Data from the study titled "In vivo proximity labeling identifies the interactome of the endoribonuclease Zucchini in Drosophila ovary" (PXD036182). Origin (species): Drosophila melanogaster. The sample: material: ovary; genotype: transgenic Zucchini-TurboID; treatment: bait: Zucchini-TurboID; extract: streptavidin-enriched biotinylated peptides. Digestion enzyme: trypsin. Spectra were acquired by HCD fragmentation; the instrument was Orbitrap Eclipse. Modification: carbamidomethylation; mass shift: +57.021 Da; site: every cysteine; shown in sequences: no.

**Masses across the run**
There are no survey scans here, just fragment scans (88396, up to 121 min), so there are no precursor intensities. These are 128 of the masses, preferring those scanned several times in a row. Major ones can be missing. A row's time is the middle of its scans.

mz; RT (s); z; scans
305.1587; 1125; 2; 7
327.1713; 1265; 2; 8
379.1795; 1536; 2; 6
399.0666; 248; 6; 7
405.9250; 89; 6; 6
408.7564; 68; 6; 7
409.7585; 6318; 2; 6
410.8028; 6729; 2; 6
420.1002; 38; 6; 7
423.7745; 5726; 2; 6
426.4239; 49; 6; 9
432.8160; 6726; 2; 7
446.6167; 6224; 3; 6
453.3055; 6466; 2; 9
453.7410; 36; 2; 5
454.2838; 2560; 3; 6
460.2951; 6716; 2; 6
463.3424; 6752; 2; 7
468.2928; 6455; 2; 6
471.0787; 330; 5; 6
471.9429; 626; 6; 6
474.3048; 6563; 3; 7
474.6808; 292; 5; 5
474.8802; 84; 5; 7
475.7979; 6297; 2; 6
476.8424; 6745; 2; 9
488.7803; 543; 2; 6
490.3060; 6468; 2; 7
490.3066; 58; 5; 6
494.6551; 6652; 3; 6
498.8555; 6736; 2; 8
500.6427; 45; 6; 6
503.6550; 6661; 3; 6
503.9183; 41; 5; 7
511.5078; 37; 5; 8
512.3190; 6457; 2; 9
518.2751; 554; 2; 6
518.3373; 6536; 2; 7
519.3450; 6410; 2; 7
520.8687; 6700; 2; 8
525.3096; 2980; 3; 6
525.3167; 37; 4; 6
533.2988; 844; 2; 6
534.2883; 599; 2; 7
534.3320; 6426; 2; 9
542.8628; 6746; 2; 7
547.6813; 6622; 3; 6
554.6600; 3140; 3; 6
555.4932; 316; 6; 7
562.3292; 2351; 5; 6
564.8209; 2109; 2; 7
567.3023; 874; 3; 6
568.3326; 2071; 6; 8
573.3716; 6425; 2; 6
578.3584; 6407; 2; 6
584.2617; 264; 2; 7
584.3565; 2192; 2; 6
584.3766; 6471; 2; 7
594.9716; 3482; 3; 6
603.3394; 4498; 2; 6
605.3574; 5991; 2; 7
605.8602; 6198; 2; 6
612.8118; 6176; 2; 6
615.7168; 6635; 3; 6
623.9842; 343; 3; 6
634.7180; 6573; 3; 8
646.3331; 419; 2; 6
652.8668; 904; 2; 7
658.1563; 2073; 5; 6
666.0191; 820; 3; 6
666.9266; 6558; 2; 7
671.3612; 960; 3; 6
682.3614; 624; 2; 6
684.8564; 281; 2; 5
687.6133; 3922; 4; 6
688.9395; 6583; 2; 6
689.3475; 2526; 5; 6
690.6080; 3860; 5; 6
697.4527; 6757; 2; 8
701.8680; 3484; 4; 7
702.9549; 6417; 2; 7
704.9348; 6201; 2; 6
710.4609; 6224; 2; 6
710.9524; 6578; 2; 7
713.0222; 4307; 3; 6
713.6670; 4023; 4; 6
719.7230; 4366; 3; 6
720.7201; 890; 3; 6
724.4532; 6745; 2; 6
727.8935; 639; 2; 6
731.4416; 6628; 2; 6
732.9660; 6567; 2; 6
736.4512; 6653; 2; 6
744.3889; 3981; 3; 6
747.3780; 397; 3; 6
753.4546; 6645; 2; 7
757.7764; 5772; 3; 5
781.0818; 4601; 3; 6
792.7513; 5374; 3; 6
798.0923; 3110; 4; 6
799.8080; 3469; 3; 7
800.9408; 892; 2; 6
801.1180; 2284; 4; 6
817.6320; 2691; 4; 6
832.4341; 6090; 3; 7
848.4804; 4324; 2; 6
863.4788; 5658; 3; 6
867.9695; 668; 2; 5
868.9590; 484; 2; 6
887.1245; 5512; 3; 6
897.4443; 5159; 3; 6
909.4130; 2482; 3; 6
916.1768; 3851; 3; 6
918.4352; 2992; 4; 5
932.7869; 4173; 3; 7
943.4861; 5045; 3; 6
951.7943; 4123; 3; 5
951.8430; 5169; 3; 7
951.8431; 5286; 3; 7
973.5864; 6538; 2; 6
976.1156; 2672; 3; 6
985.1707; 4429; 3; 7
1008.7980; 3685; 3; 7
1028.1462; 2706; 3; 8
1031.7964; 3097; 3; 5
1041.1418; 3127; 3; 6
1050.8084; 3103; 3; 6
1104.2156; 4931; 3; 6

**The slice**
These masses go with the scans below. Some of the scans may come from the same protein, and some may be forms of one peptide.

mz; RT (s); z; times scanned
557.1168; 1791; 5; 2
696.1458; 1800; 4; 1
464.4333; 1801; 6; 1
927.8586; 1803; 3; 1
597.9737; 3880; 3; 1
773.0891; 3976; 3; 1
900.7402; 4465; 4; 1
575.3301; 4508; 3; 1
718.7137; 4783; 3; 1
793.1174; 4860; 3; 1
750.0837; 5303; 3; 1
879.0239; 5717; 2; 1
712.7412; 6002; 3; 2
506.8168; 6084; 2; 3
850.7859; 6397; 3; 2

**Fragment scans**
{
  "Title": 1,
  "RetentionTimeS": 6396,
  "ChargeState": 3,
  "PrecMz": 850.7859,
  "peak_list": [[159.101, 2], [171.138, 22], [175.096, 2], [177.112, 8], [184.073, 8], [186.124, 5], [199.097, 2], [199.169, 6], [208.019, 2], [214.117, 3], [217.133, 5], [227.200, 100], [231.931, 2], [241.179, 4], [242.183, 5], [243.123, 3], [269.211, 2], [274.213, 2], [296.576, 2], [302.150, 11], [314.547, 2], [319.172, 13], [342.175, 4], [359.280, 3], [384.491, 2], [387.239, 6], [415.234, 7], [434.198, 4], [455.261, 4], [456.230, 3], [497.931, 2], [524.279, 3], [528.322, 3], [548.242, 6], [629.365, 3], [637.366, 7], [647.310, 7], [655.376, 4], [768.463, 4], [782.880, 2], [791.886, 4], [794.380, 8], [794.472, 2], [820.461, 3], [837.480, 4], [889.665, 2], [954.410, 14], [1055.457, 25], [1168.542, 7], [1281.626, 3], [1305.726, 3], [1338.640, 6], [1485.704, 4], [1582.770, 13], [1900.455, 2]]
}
Ions assigned:
186.124	a2
214.117	b2
302.150	internal PFG
319.172	y3
342.175	b3
415.234	internal IPFG
434.198	y4
455.261	b4
524.279	b5-H2O
528.322	internal PFGLL
548.242	y5
629.365	internal PFGLLT
637.366	b6-H2O
647.310	y6
655.376	b6
768.463	b7
782.880	y14-H2O++
791.886	y14++
794.380	y7
837.480	b8-H2O
954.410	y8
1055.457	y9
1168.542	y10
1281.626	y11
1338.640	y12
1485.704	y13
1582.770	y14
Peptide: NVQLSLLSIPFGLLTCFVNDGSR
Posterior probability: 99%
Protein: EG:100G10.5 protein (Ugalt, O76865)

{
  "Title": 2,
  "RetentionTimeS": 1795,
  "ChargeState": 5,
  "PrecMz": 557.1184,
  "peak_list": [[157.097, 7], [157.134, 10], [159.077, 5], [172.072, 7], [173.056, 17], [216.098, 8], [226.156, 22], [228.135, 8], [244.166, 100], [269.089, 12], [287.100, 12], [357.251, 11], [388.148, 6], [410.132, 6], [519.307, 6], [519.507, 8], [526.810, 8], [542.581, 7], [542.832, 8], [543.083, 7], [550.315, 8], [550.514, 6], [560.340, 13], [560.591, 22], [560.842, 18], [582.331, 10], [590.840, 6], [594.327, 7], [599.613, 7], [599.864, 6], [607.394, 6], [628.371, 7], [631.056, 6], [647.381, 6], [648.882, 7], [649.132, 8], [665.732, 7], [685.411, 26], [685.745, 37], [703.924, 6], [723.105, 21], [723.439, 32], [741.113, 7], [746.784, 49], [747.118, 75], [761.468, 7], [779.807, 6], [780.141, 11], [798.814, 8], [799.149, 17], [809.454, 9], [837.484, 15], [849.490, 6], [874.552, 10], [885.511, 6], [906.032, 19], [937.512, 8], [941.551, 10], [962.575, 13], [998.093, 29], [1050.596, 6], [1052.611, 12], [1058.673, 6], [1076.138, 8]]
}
Ions assigned:
173.056	b2
226.156	y2-H2O
228.135	internal GVA
244.166	y2
269.089	b3-H2O
287.100	b3
357.251	y3
388.148	b4
526.810	y9++
582.331	y10-NH3++
590.840	y10++
607.394	y5
631.056	y16+++
647.381	y11++
685.411	y17+++
685.745	y17+++ iso1
703.924	y12++
723.105	y18+++
723.439	y18+++ iso1
746.784	y19+++
747.118	y19+++ iso1
779.807	y20+++
780.141	y20+++ iso1
798.814	y21+++
799.149	y21+++ iso1
837.484	y7
1052.611	y9
Peptide: DGNTGVALYTRKVLIQSKTEHLLPK
Posterior probability: 99%
Protein: Heat shock protein 75 kDa, mitochondrial (Trap1, A1Z6L9)

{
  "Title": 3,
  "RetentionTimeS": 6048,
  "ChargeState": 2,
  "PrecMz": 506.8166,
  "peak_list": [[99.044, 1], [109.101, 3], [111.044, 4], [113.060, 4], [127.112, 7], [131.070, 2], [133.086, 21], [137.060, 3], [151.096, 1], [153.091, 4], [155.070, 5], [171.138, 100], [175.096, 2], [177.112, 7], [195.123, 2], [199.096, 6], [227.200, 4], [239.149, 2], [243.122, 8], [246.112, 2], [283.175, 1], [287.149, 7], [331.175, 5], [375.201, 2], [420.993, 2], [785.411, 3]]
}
Ions assigned: none
Peptide: not identified

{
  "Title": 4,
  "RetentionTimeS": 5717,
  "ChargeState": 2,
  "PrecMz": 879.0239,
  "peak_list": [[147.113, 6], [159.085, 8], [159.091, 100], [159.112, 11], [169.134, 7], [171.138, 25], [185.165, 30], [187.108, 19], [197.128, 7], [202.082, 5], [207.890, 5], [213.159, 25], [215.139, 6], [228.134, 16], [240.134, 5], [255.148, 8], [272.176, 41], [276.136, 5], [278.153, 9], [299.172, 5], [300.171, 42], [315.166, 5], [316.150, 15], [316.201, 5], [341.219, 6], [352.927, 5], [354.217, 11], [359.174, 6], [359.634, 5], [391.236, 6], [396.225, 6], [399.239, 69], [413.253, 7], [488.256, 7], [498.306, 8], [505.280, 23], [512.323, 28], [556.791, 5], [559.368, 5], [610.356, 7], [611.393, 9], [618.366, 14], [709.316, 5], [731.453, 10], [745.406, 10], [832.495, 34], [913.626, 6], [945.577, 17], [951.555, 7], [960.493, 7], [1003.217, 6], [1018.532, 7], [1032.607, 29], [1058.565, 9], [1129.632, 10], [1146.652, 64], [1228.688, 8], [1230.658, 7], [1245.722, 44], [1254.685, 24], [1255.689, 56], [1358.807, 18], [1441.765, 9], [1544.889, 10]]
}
Ions assigned:
147.113	y1
159.091	immonium W
185.165	a2
197.128	internal IT-H2O
202.082	internal NS
213.159	b2
215.139	internal IT
228.134	internal LN
272.176	internal IW-CO
278.153	y2
300.171	internal IW
315.166	internal NSI
341.219	internal LLN
359.174	internal NLM
391.236	y3
399.239	b3
413.253	internal IWL
488.256	y4-NH3
505.280	y4
512.323	b4
611.393	b5
618.366	y5
731.453	y6
832.495	y7
945.577	y8
1032.607	y9
1129.632	y10-NH3
1146.652	y10
1228.688	y11-NH3
1245.722	y11
1358.807	y12
1544.889	y13
Peptide: VIWLVNSITLLNLMK
Posterior probability: 99%
Protein: Dilute class unconventional myosin, isoform C (didum, A1Z6Z8)
Looks chimeric with: SVEWPVVVDLFFYR, charge 2, m/z 878.46; its peaks: b2 187.108, b3 316.150, y5 745.406, y8 1058.565, y10 1254.685

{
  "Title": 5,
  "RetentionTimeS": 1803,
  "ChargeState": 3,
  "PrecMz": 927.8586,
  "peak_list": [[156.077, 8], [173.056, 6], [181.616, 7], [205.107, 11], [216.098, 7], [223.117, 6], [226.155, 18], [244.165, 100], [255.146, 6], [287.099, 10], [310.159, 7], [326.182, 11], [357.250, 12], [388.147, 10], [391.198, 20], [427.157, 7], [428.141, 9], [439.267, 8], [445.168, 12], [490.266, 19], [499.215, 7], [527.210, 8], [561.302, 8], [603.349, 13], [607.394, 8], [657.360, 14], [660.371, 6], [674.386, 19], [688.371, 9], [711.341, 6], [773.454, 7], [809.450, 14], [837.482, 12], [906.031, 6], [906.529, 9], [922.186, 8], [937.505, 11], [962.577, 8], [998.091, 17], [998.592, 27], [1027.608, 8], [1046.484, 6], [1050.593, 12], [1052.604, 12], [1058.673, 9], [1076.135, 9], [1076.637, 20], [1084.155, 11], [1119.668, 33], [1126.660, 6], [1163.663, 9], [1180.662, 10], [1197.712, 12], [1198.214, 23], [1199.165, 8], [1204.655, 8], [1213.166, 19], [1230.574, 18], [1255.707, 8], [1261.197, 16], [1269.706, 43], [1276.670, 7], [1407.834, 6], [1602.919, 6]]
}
Same neutral mass as scan 2, in a different charge state and at about the same time. Shared peaks include scan 2's b2, b3, b4, y2, y3, y5, y7 and y9.
Ions assigned:
173.056	b2
216.098	internal NT
226.155	y2-H2O
244.165	y2
287.099	b3
357.250	y3
388.147	b4
427.157	b5-H2O
428.141	b5-NH3
445.168	b5
527.210	b6-NH3
607.394	y5
688.371	b13++
837.482	y7
922.186	parent-NH3+++
1027.608	y17++
1052.604	y9
1084.155	y18++
1119.668	y19++
1180.662	y10
1197.712	y21++
1198.214	y21++ iso1
1204.655	b22-NH3++
1213.166	b22++
1261.197	b23-NH3++
1269.706	b23++
1276.670	b12
Peptide: DGNTGVALYTRKVLIQSKTEHLLPK
Posterior probability: 99%
Protein: Heat shock protein 75 kDa, mitochondrial (Trap1, A1Z6L9)

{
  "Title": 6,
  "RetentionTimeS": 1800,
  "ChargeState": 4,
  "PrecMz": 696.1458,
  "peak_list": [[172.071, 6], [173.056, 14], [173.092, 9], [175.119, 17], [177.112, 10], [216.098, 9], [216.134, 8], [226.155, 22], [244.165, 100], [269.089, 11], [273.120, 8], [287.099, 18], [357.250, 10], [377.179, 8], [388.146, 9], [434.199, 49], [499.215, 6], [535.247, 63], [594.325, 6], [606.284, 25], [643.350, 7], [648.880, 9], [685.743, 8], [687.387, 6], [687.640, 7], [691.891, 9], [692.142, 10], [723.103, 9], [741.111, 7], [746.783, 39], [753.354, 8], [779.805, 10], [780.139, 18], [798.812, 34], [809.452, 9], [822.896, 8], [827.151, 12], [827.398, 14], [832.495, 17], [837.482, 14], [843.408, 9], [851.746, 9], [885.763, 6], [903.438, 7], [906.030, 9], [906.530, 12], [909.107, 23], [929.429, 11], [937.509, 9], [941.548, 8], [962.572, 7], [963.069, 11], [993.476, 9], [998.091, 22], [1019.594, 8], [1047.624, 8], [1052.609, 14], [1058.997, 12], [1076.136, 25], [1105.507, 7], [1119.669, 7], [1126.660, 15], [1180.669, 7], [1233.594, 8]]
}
Same neutral mass as scan 5, in a different charge state and at about the same time. Recurring here: that scan's b3, b4, y2, y3, y7, y9, y10 and y19++.
Ions assigned:
173.056	b2
226.155	y2-H2O
244.165	y2
269.089	b3-H2O
273.120	internal GNT
287.099	b3
357.250	y3
388.146	b4
691.891	parent-NH3++++
692.142	parent-NH3++++ iso1
723.103	y18+++
746.783	y19+++
779.805	y20+++
780.139	y20+++ iso1
798.812	y21+++
832.495	y22+++
837.482	y7
1052.609	y9
1119.669	y19++
1180.669	y10
Peptide: DGNTGVALYTRKVLIQSKTEHLLPK
Posterior probability: 90%
Protein: Heat shock protein 75 kDa, mitochondrial (Trap1, A1Z6L9)

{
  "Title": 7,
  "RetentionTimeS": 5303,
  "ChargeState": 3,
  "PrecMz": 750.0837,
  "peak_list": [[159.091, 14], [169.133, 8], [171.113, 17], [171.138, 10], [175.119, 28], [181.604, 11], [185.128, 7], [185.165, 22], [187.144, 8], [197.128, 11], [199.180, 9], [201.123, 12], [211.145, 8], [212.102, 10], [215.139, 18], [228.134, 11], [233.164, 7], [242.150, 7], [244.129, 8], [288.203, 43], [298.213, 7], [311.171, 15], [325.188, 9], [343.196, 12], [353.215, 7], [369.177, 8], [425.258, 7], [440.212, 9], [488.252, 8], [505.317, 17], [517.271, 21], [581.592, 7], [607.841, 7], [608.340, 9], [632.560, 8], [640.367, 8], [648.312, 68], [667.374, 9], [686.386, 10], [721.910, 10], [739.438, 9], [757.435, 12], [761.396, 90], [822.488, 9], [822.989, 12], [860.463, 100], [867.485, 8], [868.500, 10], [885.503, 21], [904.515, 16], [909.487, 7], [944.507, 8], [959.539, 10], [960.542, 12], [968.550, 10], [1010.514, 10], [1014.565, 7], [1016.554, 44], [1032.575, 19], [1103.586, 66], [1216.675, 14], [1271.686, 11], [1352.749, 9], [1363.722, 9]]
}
Ions assigned:
171.113	b2
175.119	y1
187.144	internal TI-CO
197.128	internal TI-H2O
201.123	internal LS
215.139	internal TI
228.134	b3
242.150	internal LQ
244.129	internal SGV
288.203	y2
311.171	b4-H2O
325.188	internal TLQ-H2O
343.196	internal TLQ
517.271	y4
648.312	y5
739.438	b8-H2O
761.396	y6
860.463	y7
867.485	b9-H2O
885.503	b9
959.539	y8
960.542	y17++
1014.565	b10-H2O
1016.554	y9
1032.575	b10
1103.586	y10
1216.675	y11
1271.686	b13-H2O
Peptide: VAGTITTLQFLSGVVLMNDIR
Posterior probability: 99%
Protein: Sugar transporter SWEET (Dmel\CG7272, Q9VUN8)

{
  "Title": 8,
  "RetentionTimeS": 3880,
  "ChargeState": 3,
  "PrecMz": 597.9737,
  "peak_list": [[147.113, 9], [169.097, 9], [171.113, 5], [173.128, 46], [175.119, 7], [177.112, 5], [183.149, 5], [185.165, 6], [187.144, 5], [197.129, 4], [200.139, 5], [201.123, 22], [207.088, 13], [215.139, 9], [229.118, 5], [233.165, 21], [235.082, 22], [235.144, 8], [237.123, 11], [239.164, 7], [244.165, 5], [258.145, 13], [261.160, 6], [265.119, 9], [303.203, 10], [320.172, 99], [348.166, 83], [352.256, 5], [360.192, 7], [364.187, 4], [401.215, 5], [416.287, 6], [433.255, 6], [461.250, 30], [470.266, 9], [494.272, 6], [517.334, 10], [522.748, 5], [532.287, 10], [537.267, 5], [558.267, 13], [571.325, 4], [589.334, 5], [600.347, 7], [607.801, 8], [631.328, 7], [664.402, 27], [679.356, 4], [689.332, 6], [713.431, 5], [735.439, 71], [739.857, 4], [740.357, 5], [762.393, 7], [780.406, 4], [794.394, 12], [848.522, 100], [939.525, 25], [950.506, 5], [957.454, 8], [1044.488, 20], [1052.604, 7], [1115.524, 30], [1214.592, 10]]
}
Ions assigned:
173.128	a2
175.119	y1
201.123	b2
258.145	internal VAS
364.187	internal TYV
494.272	y4
522.748	y8++
558.267	y9++
607.801	y10++
631.328	y5
689.332	y11++
739.857	y12++
740.357	y12++ iso1
794.394	y6
957.454	y7
1044.488	y8
1115.524	y9
1214.592	y10
Peptide: SILTYVASYYHTFAR
Posterior probability: 99%
Protein: Karst, isoform E (kst, A8JNJ6)
Looks chimeric with: FLEVIKPFCSILPEIAKPER, charge 4, m/z 597.34; its peaks: b2 261.160, y3 401.215, y5 600.347, y6 713.431, y8 939.525, y9 1052.604

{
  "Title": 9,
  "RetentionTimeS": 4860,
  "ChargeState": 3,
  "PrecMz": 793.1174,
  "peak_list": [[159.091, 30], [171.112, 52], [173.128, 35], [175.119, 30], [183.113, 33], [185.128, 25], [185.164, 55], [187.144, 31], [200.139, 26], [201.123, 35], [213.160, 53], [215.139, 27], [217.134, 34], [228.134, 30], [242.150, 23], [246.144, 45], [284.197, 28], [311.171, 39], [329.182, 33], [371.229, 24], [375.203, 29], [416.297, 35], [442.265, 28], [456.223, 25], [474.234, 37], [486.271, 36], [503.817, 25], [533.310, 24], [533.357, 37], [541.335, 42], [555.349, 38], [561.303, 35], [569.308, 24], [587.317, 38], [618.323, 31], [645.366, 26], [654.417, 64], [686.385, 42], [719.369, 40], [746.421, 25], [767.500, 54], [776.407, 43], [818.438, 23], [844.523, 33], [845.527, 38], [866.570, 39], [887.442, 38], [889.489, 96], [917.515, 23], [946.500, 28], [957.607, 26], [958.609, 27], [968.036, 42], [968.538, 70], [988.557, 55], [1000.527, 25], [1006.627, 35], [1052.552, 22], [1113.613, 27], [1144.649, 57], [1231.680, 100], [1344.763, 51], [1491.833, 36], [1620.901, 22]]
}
Ions assigned:
171.112	b2
200.139	a3
228.134	b3
311.171	b4-H2O
329.182	b4
416.297	y3
442.265	b5
486.271	y8-NH3++
645.366	y5
746.421	y13++
776.407	y6
889.489	y7
917.515	y16++
968.036	y17++
968.538	y17++ iso1
988.557	y8
1144.649	y10
1231.680	y11
1344.763	y12
1491.833	y13
Peptide: VAGTITTLQFLSGVVLMNDIRK selected as M+1
Posterior probability: 99%
Protein: Sugar transporter SWEET (Dmel\CG7272, Q9VUN8)

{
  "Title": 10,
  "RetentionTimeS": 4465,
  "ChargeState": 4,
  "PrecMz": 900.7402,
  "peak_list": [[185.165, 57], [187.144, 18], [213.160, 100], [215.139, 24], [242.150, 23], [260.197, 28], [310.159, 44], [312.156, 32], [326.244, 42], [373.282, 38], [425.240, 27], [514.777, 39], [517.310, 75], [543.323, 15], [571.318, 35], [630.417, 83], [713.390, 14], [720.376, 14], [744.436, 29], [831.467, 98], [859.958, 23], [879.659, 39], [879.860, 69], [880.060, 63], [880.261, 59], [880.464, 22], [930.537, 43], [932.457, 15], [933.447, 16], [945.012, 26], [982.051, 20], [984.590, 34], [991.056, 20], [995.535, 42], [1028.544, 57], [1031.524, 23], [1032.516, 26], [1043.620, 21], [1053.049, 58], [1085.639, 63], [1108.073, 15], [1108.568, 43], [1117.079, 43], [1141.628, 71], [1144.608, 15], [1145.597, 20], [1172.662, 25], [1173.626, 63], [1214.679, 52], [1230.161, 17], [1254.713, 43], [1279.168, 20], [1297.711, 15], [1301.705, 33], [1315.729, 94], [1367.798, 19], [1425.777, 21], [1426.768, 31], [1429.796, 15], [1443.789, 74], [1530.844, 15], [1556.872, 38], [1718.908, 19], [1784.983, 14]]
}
Ions assigned:
185.165	internal LV-CO
187.144	a2
213.160	internal LV
215.139	b2
242.150	internal QL
514.777	b9++
517.310	y5
571.318	b10++
744.436	y7
831.467	y8
859.958	y16++
930.537	y9
945.012	y18++
995.535	y19++
1028.544	b9
1043.620	y10
1053.049	y20++
1108.073	y21-H2O++
1108.568	y21-NH3++
1117.079	y21++
1141.628	b10
1172.662	y11
1173.626	y22++
1230.161	y23++
1254.713	b11
1279.168	b23++
1301.705	y12
1367.798	b12
1429.796	y13
1530.844	y14
1718.908	y16
Peptide: ITTDKPLMQLIIQDTGIGMTKEELVSNLGTIAR
Posterior probability: 99%
Protein: Heat shock protein 75 kDa, mitochondrial (Trap1, A1Z6L9)

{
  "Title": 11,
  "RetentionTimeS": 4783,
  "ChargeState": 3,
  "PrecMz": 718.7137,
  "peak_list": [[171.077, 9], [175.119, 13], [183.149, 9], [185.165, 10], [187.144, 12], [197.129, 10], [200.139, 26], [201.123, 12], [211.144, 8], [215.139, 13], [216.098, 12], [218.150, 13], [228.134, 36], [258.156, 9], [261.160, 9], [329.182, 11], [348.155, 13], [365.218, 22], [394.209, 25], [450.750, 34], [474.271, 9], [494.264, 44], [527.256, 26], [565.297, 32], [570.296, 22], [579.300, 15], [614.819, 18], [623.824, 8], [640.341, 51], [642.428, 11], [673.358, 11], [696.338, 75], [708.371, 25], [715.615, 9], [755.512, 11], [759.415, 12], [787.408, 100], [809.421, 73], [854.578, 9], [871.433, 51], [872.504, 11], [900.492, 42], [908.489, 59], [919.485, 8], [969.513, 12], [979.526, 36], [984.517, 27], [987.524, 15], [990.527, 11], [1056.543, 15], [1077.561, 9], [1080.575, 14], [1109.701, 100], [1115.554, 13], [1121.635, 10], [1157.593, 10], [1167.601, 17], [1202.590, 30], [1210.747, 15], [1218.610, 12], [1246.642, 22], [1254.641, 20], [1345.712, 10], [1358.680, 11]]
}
Ions assigned:
200.139	y2-H2O
201.123	y2-NH3
218.150	y2
258.156	b2
261.160	internal IF
348.155	internal AEF
365.218	y3
394.209	b7++
450.750	b8++
494.264	y4
527.256	b5
565.297	y5
579.300	b11-H2O++
614.819	b12-H2O++
623.824	b12++
640.341	b6
673.358	b13++
696.338	y6
759.415	a7
787.408	b7
809.421	y7
872.504	a8
900.492	b8
908.489	y8
969.513	b9-H2O
979.526	y9
987.524	b9
1056.543	b10-H2O
1077.561	parent++
1080.575	y10
1157.593	b11-H2O
1167.601	y11
1246.642	b12
1254.641	y12
1345.712	b13
Peptide: TRPGDIFLSSTAVLMAEFAK
Posterior probability: 99%
Protein: EG:100G10.5 protein (Ugalt, O76865)

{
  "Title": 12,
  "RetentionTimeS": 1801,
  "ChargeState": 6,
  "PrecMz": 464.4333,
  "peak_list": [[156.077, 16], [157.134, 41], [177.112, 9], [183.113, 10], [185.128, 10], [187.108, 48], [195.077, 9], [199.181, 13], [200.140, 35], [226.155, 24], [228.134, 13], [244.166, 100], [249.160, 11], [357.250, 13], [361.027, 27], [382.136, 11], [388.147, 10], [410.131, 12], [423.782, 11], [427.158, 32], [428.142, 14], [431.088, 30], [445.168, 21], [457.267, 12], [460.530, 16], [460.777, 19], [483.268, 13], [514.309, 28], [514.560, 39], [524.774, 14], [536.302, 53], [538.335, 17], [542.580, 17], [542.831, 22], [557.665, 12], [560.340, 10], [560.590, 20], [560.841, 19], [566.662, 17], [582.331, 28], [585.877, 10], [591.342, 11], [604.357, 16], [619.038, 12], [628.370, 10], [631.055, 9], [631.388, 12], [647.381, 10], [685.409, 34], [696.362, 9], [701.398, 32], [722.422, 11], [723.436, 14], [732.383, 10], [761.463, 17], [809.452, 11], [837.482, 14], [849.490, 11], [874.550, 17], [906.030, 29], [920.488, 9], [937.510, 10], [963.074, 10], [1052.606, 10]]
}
The same neutral mass as scan 2, at another charge and at about the same time. Shared peaks include that scan's b4, y2, y3, y7, y9, y11++, y16+++ and y17+++.
Ions assigned:
226.155	y2-H2O
228.134	internal GVA
244.166	y2
357.250	y3
388.147	b4
427.158	b5-H2O
428.142	b5-NH3
445.168	b5
582.331	y10-NH3++
631.055	y16+++
631.388	y16+++ iso1
647.381	y11++
685.409	y17+++
837.482	y7
1052.606	y9
Peptide: DGNTGVALYTRKVLIQSKTEHLLPK
Posterior probability: 90%
Protein: Heat shock protein 75 kDa, mitochondrial (Trap1, A1Z6L9)

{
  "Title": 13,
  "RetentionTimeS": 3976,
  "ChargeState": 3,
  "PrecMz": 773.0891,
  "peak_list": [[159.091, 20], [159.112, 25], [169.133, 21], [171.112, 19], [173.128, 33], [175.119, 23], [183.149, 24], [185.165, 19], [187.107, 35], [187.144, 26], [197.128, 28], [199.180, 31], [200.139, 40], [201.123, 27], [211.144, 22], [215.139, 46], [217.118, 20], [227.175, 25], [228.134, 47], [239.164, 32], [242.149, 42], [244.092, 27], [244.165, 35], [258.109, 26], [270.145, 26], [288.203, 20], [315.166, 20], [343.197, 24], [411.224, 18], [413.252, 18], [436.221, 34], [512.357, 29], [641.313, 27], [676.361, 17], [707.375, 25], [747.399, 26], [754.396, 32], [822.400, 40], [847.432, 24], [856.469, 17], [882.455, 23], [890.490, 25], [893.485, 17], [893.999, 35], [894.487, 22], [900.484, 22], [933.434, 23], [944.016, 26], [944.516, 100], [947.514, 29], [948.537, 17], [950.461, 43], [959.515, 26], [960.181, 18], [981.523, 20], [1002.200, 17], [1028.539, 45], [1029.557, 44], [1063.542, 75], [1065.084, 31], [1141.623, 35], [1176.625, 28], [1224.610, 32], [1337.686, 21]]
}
Against scan 10, this peptide measures about 1282.69 Da lighter. Recurring here: scan 10's b2, b9 and b10. Moved by the same mass: that scan's y16 to 436.221 (y4 here).
Ions assigned:
187.144	a2
197.128	b2-H2O
215.139	b2
228.134	internal GIG
436.221	y4
707.375	y7
822.400	y8
856.469	b15++
900.484	b8
933.434	y9-NH3
944.016	y17++
950.461	y9
1028.539	b9
1063.542	y10
1141.623	b10
1176.625	y11
Peptide: ITTDKPLMQLIIQDTGIGMTK
Posterior probability: 99%
Protein: Heat shock protein 75 kDa, mitochondrial (Trap1, A1Z6L9)

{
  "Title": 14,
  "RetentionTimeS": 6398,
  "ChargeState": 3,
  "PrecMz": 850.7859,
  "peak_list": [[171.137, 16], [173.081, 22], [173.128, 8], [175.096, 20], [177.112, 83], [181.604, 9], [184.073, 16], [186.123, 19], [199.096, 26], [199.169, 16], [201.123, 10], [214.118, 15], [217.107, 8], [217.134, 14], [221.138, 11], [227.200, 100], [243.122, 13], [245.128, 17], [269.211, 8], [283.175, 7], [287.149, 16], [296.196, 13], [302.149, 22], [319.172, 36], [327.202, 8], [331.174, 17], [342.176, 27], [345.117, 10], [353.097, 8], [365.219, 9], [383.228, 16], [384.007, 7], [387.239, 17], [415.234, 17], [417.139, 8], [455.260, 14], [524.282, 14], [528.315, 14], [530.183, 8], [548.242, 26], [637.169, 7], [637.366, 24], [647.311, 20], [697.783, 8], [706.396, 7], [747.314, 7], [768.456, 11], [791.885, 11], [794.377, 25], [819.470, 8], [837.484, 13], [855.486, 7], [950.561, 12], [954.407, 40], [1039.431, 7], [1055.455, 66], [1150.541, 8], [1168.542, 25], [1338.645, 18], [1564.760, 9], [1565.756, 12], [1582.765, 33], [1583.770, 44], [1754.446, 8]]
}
The same precursor as scan 1 and at about the same time. Recurring here: that scan's y6, y7, y8, y9, y10, y12, y14 and y14++.
Ions assigned:
173.128	internal LS-CO
186.123	a2
201.123	internal LS
214.118	b2
217.134	internal PF-CO
245.128	internal PF
302.149	internal PFG
319.172	y3
342.176	b3
415.234	internal IPFG
455.260	b4
524.282	b5-H2O
528.315	internal PFGLL
548.242	y5
637.366	b6-H2O
647.311	y6
768.456	b7
791.885	y14++
794.377	y7
837.484	b8-H2O
855.486	b8
950.561	b9-H2O
954.407	y8
1055.455	y9
1168.542	y10
1338.645	y12
1564.760	y14-H2O
1565.756	y14-H2O iso1
1582.765	y14
1583.770	y14 iso1
Peptide: NVQLSLLSIPFGLLTCFVNDGSR
Posterior probability: 99%
Protein: EG:100G10.5 protein (Ugalt, O76865)

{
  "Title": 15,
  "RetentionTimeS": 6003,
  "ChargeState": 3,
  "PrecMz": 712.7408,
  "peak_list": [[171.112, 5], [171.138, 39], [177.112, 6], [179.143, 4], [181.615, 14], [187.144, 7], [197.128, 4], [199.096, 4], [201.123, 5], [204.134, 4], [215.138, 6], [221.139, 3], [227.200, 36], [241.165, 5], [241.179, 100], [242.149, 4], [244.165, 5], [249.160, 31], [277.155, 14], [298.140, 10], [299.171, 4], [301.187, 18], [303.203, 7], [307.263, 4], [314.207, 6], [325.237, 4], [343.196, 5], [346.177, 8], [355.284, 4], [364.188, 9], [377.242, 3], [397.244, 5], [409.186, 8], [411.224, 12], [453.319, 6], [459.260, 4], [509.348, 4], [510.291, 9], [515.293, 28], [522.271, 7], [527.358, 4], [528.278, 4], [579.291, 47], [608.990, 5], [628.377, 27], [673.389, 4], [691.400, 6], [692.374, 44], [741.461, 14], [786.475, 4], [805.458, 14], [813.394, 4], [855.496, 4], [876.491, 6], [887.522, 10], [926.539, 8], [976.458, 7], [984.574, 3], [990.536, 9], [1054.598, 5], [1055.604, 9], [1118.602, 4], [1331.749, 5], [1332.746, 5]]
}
Ions assigned:
249.160	a2
277.155	b2
299.171	internal NAI
314.207	internal ISL
343.196	internal TLQ
346.177	b3-H2O
364.188	b3
409.186	y3
459.260	b4-H2O
515.293	y5-CH4SO
522.271	y4
579.291	y5
628.377	y6-CH4SO
673.389	b6-H2O
691.400	b6
692.374	y6
741.461	y7-CH4SO
786.475	b7-H2O
805.458	y7
876.491	y8
887.522	b8-H2O
926.539	y9-CH4SO
990.536	y9
1054.598	y10-CH4SO
1118.602	y10
1331.749	b12
1332.746	y12
Peptide: YISLLTLTLQNAILGLSM[Oxidation]R
Posterior probability: 99%
Protein: EG:100G10.5 protein (Ugalt, O76865)

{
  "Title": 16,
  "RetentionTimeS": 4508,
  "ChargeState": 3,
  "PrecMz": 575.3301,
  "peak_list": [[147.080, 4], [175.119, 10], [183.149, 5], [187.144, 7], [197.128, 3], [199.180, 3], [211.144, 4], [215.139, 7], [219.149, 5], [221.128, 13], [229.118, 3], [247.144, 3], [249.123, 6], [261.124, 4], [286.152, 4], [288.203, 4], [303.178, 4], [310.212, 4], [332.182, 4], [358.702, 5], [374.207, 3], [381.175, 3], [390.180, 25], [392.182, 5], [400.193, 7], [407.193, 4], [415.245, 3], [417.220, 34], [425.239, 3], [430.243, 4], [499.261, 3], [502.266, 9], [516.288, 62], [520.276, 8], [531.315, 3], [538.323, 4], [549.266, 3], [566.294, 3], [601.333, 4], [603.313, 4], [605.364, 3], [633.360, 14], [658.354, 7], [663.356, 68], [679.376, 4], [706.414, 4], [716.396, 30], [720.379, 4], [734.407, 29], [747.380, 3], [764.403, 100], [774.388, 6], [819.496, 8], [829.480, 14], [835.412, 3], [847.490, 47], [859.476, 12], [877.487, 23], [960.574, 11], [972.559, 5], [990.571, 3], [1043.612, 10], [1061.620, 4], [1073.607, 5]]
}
Ions assigned:
175.119	y1
187.144	internal LT-CO
197.128	internal LT-H2O
215.139	internal LT
219.149	internal FV-CO
221.128	internal TF-CO
229.118	internal DL
247.144	internal FV
249.123	internal TF
286.152	y2-NH3
303.178	y2
332.182	y5++
358.702	b6-H2O++
392.182	internal YDL
400.193	y3-NH3
407.193	b3
415.245	b7-H2O++
417.220	y3
430.243	y7-H2O++
499.261	y4-NH3
502.266	b4-H2O
516.288	y4
520.276	b4
531.315	b9++
605.364	a5
633.360	b5
663.356	y5
706.414	a6
716.396	b6-H2O
734.407	b6
747.380	y6-NH3
764.403	y6
819.496	a7
829.480	b7-H2O
847.490	b7
859.476	y7-H2O
877.487	y7
960.574	b8
972.559	y8-H2O
990.571	y8
1043.612	b9-H2O
1061.620	b9
1073.607	y9-H2O
Peptide: KYDLLTLLTFVNQR
Posterior probability: 99%
Protein: Caspase-1 (Dcp-1, O02002)

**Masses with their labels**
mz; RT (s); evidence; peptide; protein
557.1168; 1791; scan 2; DGNTGVALYTRKVLIQSKTEHLLPK; Trap1
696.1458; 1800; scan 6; DGNTGVALYTRKVLIQSKTEHLLPK; Trap1
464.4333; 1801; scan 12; DGNTGVALYTRKVLIQSKTEHLLPK; Trap1
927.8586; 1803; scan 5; DGNTGVALYTRKVLIQSKTEHLLPK; Trap1
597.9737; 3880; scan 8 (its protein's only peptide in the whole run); SILTYVASYYHTFAR; kst (rests on one peptide)
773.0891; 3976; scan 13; ITTDKPLMQLIIQDTGIGMTK; Trap1
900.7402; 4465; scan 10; ITTDKPLMQLIIQDTGIGMTKEELVSNLGTIAR; Trap1
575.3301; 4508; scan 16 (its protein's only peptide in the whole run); KYDLLTLLTFVNQR; Dcp-1 (rests on one peptide)
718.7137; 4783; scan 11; TRPGDIFLSSTAVLMAEFAK; Ugalt
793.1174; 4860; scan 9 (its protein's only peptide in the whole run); VAGTITTLQFLSGVVLMNDIRK selected as M+1; Sugar transporter SWEET (Q9VUN8) (rests on one peptide)
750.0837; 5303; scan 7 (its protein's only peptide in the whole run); VAGTITTLQFLSGVVLMNDIR; Sugar transporter SWEET (Q9VUN8) (rests on one peptide)
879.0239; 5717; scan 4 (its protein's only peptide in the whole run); VIWLVNSITLLNLMK; didum (rests on one peptide)
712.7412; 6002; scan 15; YISLLTLTLQNAILGLSM[Oxidation]R; Ugalt
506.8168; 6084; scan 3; unknown; -
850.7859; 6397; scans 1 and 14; NVQLSLLSIPFGLLTCFVNDGSR; Ugalt

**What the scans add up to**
- Scans 1, 11, 14 and 15: 3 peptides of EG:100G10.5 protein (Ugalt, O76865). These scans cover residues 24-42, 46-65 and 238-260 of its 368 residues.
- Scans 2, 5, 6, 10, 12 and 13: 3 peptides of Heat shock protein 75 kDa, mitochondrial (Trap1, A1Z6L9). These scans cover residues 128-160 and 346-370 of its 691 residues.
- Scans 7 and 9: 2 peptides of Sugar transporter SWEET (Dmel\CG7272, Q9VUN8). These scans cover residues 18-39 of its 228 residues.